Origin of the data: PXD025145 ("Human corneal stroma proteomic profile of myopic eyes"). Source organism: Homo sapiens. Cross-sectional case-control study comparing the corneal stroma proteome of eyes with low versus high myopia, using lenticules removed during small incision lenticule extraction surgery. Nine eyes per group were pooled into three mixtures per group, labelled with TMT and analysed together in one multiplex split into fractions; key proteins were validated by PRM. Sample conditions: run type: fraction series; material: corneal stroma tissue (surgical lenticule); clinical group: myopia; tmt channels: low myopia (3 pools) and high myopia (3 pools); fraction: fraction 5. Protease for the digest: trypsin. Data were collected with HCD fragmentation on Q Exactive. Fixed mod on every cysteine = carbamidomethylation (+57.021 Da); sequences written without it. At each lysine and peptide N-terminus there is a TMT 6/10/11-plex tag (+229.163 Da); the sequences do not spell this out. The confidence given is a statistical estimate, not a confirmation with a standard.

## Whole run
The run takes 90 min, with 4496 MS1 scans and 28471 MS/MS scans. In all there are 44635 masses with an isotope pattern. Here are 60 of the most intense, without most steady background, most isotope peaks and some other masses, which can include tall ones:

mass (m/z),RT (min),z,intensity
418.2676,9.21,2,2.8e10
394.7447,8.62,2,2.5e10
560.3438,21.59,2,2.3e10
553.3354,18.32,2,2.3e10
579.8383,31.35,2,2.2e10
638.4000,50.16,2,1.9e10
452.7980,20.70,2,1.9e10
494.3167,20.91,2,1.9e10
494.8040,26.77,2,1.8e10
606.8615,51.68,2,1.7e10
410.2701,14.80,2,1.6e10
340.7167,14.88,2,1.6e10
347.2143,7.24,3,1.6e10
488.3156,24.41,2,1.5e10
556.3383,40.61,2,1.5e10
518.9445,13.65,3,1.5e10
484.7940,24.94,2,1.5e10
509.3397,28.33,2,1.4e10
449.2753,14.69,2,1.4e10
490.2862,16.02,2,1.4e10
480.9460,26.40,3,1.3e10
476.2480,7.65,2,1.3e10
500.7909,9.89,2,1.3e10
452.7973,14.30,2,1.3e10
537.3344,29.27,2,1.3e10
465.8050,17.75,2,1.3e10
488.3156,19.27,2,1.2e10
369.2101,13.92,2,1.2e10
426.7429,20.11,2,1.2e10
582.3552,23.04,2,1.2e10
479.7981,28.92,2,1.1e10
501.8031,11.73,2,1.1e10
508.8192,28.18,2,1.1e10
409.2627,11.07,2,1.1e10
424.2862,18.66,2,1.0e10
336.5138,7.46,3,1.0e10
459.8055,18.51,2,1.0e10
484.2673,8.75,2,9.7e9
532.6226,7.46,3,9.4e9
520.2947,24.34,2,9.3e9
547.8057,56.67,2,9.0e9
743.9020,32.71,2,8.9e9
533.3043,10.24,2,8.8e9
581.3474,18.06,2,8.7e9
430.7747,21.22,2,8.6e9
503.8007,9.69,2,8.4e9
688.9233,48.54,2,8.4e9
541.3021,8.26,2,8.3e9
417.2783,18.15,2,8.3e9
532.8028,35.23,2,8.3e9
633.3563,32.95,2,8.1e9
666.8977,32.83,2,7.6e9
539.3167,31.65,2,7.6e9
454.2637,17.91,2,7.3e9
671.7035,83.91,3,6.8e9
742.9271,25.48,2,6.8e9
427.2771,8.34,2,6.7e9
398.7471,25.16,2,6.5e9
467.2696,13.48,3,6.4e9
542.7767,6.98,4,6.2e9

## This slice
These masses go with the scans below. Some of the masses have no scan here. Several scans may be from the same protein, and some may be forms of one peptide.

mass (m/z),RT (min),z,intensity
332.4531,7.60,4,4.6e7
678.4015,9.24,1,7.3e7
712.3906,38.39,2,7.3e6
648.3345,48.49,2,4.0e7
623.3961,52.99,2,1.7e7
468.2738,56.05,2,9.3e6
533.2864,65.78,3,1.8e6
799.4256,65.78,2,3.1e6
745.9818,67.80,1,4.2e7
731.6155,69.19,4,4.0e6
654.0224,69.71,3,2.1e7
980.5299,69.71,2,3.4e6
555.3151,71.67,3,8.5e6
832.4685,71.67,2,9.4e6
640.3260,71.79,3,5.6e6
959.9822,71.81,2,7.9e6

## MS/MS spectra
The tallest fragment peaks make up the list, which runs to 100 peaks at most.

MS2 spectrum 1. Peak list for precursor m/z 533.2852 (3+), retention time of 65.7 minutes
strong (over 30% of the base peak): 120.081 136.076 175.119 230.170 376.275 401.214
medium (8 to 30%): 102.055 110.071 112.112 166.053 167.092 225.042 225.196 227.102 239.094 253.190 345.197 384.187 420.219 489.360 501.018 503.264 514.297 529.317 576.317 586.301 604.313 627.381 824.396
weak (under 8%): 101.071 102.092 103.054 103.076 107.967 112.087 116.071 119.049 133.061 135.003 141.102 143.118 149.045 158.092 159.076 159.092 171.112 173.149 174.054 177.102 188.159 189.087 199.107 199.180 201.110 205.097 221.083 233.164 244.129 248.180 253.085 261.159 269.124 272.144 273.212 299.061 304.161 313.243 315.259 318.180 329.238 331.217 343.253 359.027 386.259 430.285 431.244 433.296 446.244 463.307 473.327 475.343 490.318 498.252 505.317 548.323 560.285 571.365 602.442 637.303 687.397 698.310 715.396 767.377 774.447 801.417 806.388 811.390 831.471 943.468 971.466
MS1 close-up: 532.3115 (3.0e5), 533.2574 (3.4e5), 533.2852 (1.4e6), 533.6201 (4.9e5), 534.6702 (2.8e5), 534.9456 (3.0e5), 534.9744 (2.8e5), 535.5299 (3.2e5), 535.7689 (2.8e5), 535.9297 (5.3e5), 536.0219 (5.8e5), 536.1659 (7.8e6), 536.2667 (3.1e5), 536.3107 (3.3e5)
Rank 1: DTGTYGFLLPER - 99%
Source protein: Carboxypeptidase B2 (CPB2, Q96IY4)
Assignments: immonium E (102.055) | immonium R-NH3 (112.087) | immonium F (120.081) | immonium Y (136.076) | y1-NH3 (158.092) | internal TG (159.076) | y1 (175.119) | internal GF-CO (177.102) | internal PE-CO (199.107) | y3^2+ (201.110) | internal GF (205.097) | internal PE (227.102) | whole tag (230.170) | internal FL-CO (233.164) | internal FL (261.159) | y2 (304.161) | internal GFL (318.180) | b1 (345.197) | y3-NH3 (384.187) | y3 (401.214) | b2 (446.244) | b3 (503.264) | y4 (514.297) | a4 (576.317) | b4-H2O (586.301) | b4 (604.313) | y5 (627.381) | b5 (767.377) | y6 (774.447) | b6-H2O (806.388) | b6 (824.396) | y7 (831.471) | a7 (943.468) | b7 (971.466)

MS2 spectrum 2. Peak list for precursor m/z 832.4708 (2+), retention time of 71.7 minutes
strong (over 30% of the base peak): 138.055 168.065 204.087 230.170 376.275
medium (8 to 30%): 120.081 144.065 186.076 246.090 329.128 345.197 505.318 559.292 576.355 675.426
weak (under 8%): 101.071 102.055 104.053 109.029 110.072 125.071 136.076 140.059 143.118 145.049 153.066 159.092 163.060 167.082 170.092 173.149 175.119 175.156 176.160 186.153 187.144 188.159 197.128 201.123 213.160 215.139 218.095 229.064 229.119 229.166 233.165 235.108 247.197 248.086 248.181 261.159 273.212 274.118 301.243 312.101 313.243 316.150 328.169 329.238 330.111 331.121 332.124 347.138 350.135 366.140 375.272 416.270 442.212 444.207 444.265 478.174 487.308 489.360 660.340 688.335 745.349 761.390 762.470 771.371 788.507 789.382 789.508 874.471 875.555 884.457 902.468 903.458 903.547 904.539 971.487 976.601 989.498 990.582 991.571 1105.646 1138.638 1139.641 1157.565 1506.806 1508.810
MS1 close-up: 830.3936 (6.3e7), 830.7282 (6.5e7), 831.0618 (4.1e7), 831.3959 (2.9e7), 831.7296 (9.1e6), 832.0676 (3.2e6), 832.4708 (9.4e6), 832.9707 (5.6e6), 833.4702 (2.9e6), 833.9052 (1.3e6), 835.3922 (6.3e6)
Rank 1: DVDETISWIK - 99%
Source protein: Spectrin alpha chain, non-erythrocytic 1 (SPTAN1, Q13813)
Assignments: immonium E (102.055) | immonium W (159.092) | whole tag (230.170) | b1 (345.197) | y1 (376.275) | a2 (416.270) | b2 (444.265) | y2 (489.360) | b3 (559.292) | a4 (660.340) | b4 (688.335) | a5 (761.390) | y4 (762.470) | b5-H2O (771.371) | b5 (789.382) | a6 (874.471) | y5 (875.555) | b6-H2O (884.457) | b6 (902.468) | b7-H2O (971.487) | y6 (976.601) | b7 (989.498) | y7 (1105.646) | b8-H2O (1157.565)

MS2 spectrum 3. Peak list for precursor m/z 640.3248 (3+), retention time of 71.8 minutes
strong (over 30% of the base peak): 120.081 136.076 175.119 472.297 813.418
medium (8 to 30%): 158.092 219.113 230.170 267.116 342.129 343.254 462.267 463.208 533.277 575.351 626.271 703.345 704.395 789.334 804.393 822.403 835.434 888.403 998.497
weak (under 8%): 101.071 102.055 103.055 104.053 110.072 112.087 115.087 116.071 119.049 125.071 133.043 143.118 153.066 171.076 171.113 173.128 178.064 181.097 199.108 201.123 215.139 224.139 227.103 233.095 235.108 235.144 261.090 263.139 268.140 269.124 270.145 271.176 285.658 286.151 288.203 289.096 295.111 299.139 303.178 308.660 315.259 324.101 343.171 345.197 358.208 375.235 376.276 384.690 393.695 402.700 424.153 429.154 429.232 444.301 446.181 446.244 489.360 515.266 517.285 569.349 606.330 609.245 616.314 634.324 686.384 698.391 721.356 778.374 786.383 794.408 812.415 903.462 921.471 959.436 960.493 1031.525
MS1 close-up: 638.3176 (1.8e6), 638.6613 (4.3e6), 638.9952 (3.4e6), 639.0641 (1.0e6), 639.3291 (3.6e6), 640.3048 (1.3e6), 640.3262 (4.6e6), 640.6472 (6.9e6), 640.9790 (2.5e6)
Rank 1: DTSTSTVYMELSSLR - 99%
Source protein: Immunoglobulin heavy variable 1-46 (IGHV1-46, P01743)
Assignments: immonium E (102.055) | immonium M (104.053) | immonium R-NH3 (112.087) | immonium Y (136.076) | y1-NH3 (158.092) | y1 (175.119) | whole tag (230.170) | y2-NH3 (271.176) | y2 (288.203) | b1 (345.197) | y3-NH3 (358.208) | y3 (375.235) | internal YME (424.153) | b2 (446.244) | y4 (462.267) | b3-H2O (515.266) | b3 (533.277) | y5 (575.351) | a4 (606.330) | b4-H2O (616.314) | b4 (634.324) | y6-H2O (686.384) | b5-H2O (703.345) | y6 (704.395) | b5 (721.356) | a6 (794.408) | b6-H2O (804.393) | b6 (822.403) | y7 (835.434) | b7-H2O (903.462) | b7 (921.471) | y8 (998.497)

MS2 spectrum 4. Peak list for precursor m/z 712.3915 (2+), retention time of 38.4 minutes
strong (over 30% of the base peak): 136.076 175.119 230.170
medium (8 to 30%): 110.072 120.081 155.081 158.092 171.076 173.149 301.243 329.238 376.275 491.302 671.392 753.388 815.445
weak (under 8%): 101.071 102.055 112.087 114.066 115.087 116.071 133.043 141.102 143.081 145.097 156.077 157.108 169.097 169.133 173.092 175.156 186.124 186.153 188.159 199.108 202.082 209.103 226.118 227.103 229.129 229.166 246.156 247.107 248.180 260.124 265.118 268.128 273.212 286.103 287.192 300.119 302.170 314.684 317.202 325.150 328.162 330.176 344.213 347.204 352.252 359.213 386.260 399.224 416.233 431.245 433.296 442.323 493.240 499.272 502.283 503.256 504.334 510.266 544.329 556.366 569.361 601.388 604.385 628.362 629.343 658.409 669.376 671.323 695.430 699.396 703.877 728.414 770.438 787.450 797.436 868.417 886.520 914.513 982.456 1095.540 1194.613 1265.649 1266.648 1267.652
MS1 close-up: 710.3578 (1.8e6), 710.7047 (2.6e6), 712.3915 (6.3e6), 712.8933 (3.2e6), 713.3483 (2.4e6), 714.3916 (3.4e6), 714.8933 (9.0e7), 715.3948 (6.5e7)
Rank 1: VLNDGSVYTAR - 99%
Source protein: Desmocollin-3 (DSC3, Q14574), a common contaminant
Assignments: immonium R-NH3 (112.087) | immonium Y (136.076) | y1-H2O (157.108) | y1-NH3 (158.092) | y1 (175.119) | y2-NH3 (229.129) | whole tag (230.170) | y2 (246.156) | a1 (301.243) | b1 (329.238) | y3-NH3 (330.176) | y3 (347.204) | b2 (442.323) | y4-NH3 (493.240) | y4 (510.266) | b3 (556.366) | b4 (671.392) | p-NH3^2+ (703.877) | b5 (728.414) | y7 (753.388) | a6 (787.450) | b6-H2O (797.436) | b6 (815.445) | y8 (868.417) | a7 (886.520) | b7 (914.513) | y9 (982.456) | y10 (1095.540)

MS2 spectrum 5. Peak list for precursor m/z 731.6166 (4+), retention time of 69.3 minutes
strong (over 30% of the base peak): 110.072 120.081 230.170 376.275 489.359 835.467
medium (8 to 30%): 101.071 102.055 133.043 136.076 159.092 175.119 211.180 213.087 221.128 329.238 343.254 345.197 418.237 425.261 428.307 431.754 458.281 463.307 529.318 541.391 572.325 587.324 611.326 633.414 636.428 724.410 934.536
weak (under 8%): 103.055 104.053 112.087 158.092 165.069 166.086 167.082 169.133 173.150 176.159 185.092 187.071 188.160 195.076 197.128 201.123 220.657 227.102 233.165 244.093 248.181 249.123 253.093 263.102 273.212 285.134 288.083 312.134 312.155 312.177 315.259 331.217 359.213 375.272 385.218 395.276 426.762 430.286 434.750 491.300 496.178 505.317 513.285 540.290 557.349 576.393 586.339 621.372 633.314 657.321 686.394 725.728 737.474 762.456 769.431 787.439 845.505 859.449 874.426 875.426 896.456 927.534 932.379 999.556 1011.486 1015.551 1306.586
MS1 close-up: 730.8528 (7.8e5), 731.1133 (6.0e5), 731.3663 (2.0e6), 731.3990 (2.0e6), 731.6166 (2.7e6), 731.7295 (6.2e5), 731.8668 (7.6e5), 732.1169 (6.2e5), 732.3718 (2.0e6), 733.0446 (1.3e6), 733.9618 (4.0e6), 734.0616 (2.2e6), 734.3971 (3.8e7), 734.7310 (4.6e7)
Rank 1: unidentified

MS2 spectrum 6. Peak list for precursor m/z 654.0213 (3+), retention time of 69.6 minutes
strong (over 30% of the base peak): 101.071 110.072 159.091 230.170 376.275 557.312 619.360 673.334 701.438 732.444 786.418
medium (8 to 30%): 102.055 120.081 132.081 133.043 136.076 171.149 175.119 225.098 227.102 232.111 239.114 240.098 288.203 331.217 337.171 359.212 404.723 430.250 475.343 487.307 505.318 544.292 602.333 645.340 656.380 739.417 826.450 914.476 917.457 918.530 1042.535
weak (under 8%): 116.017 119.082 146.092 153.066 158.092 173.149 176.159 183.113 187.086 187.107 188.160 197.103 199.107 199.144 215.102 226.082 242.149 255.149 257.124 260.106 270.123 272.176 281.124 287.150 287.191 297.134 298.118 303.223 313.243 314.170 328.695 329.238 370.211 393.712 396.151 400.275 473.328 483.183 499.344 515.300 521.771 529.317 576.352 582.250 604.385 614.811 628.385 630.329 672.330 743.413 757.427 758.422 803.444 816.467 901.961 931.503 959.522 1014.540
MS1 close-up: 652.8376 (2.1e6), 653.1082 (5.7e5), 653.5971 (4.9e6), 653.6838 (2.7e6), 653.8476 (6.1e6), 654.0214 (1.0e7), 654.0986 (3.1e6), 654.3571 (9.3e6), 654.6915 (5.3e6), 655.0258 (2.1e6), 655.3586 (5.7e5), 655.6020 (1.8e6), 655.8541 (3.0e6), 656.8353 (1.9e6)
Rank 1: EANELQQWINEK - 99%
Source protein: Spectrin alpha chain, non-erythrocytic 1 (SPTAN1, Q13813)
Assignments: immonium Q (101.071) | immonium E (102.055) | immonium W (159.091) | whole tag (230.170) | internal LQ (242.149) | internal QQ (257.124) | a1 (331.217) | b1 (359.212) | y1 (376.275) | b2 (430.250) | y2-H2O (487.307) | y2 (505.318) | b3 (544.292) | y3-NH3 (602.333) | y3 (619.360) | a4 (645.340) | b4 (673.334) | y4 (732.444) | a5 (758.422) | b5 (786.418) | b6 (914.476) | y5 (918.530) | a7 (1014.540) | b7 (1042.535)

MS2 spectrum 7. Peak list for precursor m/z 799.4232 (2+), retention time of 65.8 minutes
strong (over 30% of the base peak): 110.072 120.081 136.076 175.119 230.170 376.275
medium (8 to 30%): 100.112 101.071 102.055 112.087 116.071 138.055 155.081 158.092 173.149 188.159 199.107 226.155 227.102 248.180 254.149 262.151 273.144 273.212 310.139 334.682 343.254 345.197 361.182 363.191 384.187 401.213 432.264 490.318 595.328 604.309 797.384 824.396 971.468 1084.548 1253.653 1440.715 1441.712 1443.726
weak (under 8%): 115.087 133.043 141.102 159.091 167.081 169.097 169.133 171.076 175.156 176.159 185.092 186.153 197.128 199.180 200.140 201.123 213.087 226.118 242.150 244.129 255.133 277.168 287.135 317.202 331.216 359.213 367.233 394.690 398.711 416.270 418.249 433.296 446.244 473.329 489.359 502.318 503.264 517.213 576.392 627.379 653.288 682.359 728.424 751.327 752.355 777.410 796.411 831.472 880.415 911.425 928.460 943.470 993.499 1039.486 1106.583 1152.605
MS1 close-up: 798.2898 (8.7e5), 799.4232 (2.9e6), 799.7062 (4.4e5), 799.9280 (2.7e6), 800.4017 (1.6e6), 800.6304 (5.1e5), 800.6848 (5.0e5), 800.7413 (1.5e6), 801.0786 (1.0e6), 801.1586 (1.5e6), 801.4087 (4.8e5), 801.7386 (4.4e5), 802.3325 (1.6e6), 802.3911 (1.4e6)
The same neutral mass as scan 1, at another charge and at about the same time. Recurring here: scan 1's b3, b4, b6, b7, y1, y3, y5 and y7.
Rank 1: DTGTYGFLLPER - 99%
Source protein: Carboxypeptidase B2 (CPB2, Q96IY4)
Assignments: immonium E (102.055) | immonium R-NH3 (112.087) | immonium F (120.081) | immonium Y (136.076) | y1-NH3 (158.092) | y1 (175.119) | whole tag (230.170) | y2-NH3 (287.135) | a1 (317.202) | b1 (345.197) | y3-NH3 (384.187) | y3 (401.213) | a2 (418.249) | b2 (446.244) | b3 (503.264) | b4 (604.309) | y5 (627.379) | b6 (824.396) | y7 (831.472) | a7 (943.470) | b7 (971.468) | b8 (1084.548) | y10 (1152.605) | y11 (1253.653)

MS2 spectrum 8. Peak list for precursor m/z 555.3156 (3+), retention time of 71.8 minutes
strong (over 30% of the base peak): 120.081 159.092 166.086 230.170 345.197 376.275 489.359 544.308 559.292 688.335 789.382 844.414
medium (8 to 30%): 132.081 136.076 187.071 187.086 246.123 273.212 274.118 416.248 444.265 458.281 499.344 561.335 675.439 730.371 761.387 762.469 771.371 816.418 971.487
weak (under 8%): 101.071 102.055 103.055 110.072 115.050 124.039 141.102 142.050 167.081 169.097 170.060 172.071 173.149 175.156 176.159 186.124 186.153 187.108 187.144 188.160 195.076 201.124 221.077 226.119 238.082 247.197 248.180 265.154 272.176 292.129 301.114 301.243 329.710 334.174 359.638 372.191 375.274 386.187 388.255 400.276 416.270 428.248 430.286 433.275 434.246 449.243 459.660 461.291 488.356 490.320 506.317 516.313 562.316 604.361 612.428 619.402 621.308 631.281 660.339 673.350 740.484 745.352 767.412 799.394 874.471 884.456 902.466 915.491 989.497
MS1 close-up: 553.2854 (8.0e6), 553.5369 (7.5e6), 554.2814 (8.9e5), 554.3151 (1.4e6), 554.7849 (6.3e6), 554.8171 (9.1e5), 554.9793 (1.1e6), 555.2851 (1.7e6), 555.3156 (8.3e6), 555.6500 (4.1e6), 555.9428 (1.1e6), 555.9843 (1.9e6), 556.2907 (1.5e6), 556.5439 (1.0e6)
Same neutral mass as scan 2, in a different charge state and at about the same time. Recurring here: that scan's b3, b4, b5, b6, b7, y1, y2 and y4.
Rank 1: DVDETISWIK - 99%
Source protein: Spectrin alpha chain, non-erythrocytic 1 (SPTAN1, Q13813)
Assignments: immonium E (102.055) | immonium W (159.092) | internal IS (201.124) | whole tag (230.170) | internal SW-CO (246.123) | internal SW (274.118) | y3-NH3^2+ (329.710) | b1 (345.197) | y1 (376.275) | a2 (416.270) | b2 (444.265) | y2 (489.359) | b3 (559.292) | a4 (660.339) | y3 (675.439) | b4 (688.335) | a5 (761.387) | y4 (762.469) | b5-H2O (771.371) | b5 (789.382) | a6 (874.471) | b6-H2O (884.456) | b6 (902.466) | b7-H2O (971.487) | b7 (989.497)

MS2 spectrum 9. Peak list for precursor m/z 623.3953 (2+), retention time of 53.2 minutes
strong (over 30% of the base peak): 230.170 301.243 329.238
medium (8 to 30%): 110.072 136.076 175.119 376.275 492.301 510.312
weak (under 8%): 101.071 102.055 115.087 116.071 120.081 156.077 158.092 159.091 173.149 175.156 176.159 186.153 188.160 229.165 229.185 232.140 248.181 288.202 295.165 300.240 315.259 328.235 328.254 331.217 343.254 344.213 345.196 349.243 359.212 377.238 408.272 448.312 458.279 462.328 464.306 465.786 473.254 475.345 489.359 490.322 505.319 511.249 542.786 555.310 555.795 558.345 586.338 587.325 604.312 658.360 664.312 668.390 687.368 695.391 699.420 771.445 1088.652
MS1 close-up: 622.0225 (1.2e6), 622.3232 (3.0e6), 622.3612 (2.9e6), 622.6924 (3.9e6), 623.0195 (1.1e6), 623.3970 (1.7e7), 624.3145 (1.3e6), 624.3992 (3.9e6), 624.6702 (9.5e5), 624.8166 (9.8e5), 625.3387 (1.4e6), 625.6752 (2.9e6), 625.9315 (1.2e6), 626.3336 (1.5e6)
Rank 1: DLEALVK - 60%; else LDAELVK - 15%
Another sequence also explains some of the peaks.
Assignments under the best match: immonium E (102.055) | whole tag (230.170) | b1 (345.196) | y1 (376.275) | b2 (458.279) | y2 (475.345) | b3 (587.325) | b4 (658.360) | b5 (771.445)

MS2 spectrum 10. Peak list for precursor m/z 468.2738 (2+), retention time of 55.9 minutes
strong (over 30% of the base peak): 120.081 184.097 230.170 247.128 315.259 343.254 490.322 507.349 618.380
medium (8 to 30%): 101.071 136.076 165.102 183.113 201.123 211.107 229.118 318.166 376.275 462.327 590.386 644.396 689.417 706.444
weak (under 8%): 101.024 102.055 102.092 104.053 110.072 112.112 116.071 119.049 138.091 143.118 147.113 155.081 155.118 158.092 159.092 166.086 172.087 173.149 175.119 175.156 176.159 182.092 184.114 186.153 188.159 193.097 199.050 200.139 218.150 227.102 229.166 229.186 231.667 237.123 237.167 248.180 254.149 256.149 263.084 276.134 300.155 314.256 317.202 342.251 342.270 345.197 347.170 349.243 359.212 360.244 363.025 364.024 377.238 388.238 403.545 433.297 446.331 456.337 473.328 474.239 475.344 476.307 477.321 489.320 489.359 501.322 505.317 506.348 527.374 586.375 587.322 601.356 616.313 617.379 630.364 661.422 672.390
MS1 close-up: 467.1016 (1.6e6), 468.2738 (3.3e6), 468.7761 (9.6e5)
Rank 1: LFGAAEV - 75%
Source protein: Spectrin alpha chain, non-erythrocytic 1 (SPTAN1, Q13813), if the peptide is right
Assignments: immonium E (102.055) | immonium F (120.081) | y2-H2O (229.118) | whole tag (230.170) | y2 (247.128) | internal FGA (276.134) | y3-H2O (300.155) | a1 (315.259) | y3 (318.166) | b1 (343.254) | internal FGAA (347.170) | a2 (462.327) | b2 (490.322) | a4 (590.386) | b4 (618.380) | a5 (661.422) | b5 (689.417)

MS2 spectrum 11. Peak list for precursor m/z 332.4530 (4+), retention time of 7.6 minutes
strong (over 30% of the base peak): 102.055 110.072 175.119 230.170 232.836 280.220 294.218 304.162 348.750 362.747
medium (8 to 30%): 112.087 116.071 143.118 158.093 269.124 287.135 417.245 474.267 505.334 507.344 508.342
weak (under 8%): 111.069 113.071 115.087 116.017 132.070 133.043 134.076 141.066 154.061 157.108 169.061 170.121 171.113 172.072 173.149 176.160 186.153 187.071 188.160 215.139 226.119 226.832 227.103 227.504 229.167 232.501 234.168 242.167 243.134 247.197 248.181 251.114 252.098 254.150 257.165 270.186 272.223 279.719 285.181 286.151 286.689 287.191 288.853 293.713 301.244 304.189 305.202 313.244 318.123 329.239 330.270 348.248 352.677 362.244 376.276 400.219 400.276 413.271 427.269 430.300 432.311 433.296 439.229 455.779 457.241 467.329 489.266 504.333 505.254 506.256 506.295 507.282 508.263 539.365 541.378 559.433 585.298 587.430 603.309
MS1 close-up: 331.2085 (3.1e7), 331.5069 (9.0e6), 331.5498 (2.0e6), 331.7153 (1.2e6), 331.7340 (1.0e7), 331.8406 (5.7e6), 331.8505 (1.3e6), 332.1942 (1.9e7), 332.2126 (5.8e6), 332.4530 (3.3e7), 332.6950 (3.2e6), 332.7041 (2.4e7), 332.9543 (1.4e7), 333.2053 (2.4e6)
Rank 1: KHEGLER - 99%
Source protein: Spectrin alpha chain, non-erythrocytic 1 (SPTAN1, Q13813)
Assignments: immonium E (102.055) | immonium H (110.072) | immonium R-NH3 (112.087) | y1-H2O (157.108) | y1-NH3 (158.093) | y1 (175.119) | whole tag (230.170) | b2^3+ (242.167) | b3^3+ (285.181) | y2-H2O (286.151) | y2-NH3 (287.135) | b1^2+ (294.218) | y2 (304.162) | b4^3+ (304.189) | b2^2+ (362.747) | y3-NH3 (400.219) | y3 (417.245) | b3^2+ (427.269) | b4^2+ (455.779) | y4-NH3 (457.241) | y4 (474.267) | a1 (559.433) | y5-H2O (585.298) | b1 (587.430) | y5 (603.309)

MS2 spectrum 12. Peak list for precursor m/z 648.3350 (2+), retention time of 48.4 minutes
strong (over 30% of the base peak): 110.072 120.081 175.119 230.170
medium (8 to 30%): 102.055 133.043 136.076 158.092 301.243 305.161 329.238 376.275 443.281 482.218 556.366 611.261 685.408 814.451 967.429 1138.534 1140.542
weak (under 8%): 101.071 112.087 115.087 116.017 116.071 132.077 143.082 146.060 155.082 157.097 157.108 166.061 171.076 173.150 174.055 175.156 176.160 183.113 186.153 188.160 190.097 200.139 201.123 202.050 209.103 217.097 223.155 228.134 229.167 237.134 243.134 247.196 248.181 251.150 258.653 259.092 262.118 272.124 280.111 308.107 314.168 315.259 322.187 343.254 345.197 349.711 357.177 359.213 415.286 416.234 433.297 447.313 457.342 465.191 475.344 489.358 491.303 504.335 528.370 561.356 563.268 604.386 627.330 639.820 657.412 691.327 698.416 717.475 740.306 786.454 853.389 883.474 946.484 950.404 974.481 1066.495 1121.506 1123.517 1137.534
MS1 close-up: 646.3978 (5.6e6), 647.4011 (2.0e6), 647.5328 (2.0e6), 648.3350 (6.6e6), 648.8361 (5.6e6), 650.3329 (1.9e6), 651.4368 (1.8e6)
Rank 1: VNLEECFR - 99%
Source protein: Desmocollin-3 (DSC3, Q14574), a common contaminant
Assignments: immonium E (102.055) | immonium R-NH3 (112.087) | immonium F (120.081) | immonium C(cam) (133.043) | y1-H2O (157.108) | y1-NH3 (158.092) | y1 (175.119) | whole tag (230.170) | a1 (301.243) | y2-NH3 (305.161) | y2 (322.187) | b1 (329.238) | internal NLE (357.177) | a2 (415.286) | b2 (443.281) | y3-NH3 (465.191) | y3 (482.218) | a3 (528.370) | b3 (556.366) | y4 (611.261) | p-NH3^2+ (639.820) | a4 (657.412) | b4 (685.408) | y5 (740.306) | a5 (786.454) | b5 (814.451) | y6 (853.389) | a6 (946.484) | y7-NH3 (950.404) | y7 (967.429) | b6 (974.481)

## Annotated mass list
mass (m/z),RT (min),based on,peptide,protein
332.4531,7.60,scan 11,KHEGLER,SPTAN1
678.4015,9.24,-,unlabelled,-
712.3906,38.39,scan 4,VLNDGSVYTAR,"DSC3, a contaminant"
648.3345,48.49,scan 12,VNLEECFR,"DSC3, a contaminant"
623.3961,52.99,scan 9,DLEALVK (uncertain),-
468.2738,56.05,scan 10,LFGAAEV (uncertain),"SPTAN1, if the peptide is right"
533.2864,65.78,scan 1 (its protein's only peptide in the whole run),DTGTYGFLLPER,CPB2 (rests on one peptide)
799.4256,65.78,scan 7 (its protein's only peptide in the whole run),DTGTYGFLLPER,CPB2 (rests on one peptide)
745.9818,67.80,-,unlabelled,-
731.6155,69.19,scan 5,unlabelled,-
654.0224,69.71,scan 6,EANELQQWINEK,SPTAN1
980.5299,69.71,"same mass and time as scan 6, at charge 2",EANELQQWINEK,SPTAN1
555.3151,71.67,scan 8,DVDETISWIK,SPTAN1
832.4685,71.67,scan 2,DVDETISWIK,SPTAN1
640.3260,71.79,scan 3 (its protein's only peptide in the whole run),DTSTSTVYMELSSLR,IGHV1-46 (rests on one peptide)
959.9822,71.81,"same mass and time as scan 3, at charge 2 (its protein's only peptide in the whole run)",DTSTSTVYMELSSLR,IGHV1-46 (rests on one peptide)

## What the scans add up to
- Scans 2, 6, 8 and 11: 3 peptides of Spectrin alpha chain, non-erythrocytic 1 (SPTAN1, Q13813). These scans cover residues 263-272, 296-302 and 1099-1110 of its 2472 residues. Scan 10 may belong here too.
- Scans 4 and 12: 2 peptides of Desmocollin-3 (DSC3, Q14574), a common contaminant. These scans cover residues 52-59 and 73-83 of its 896 residues.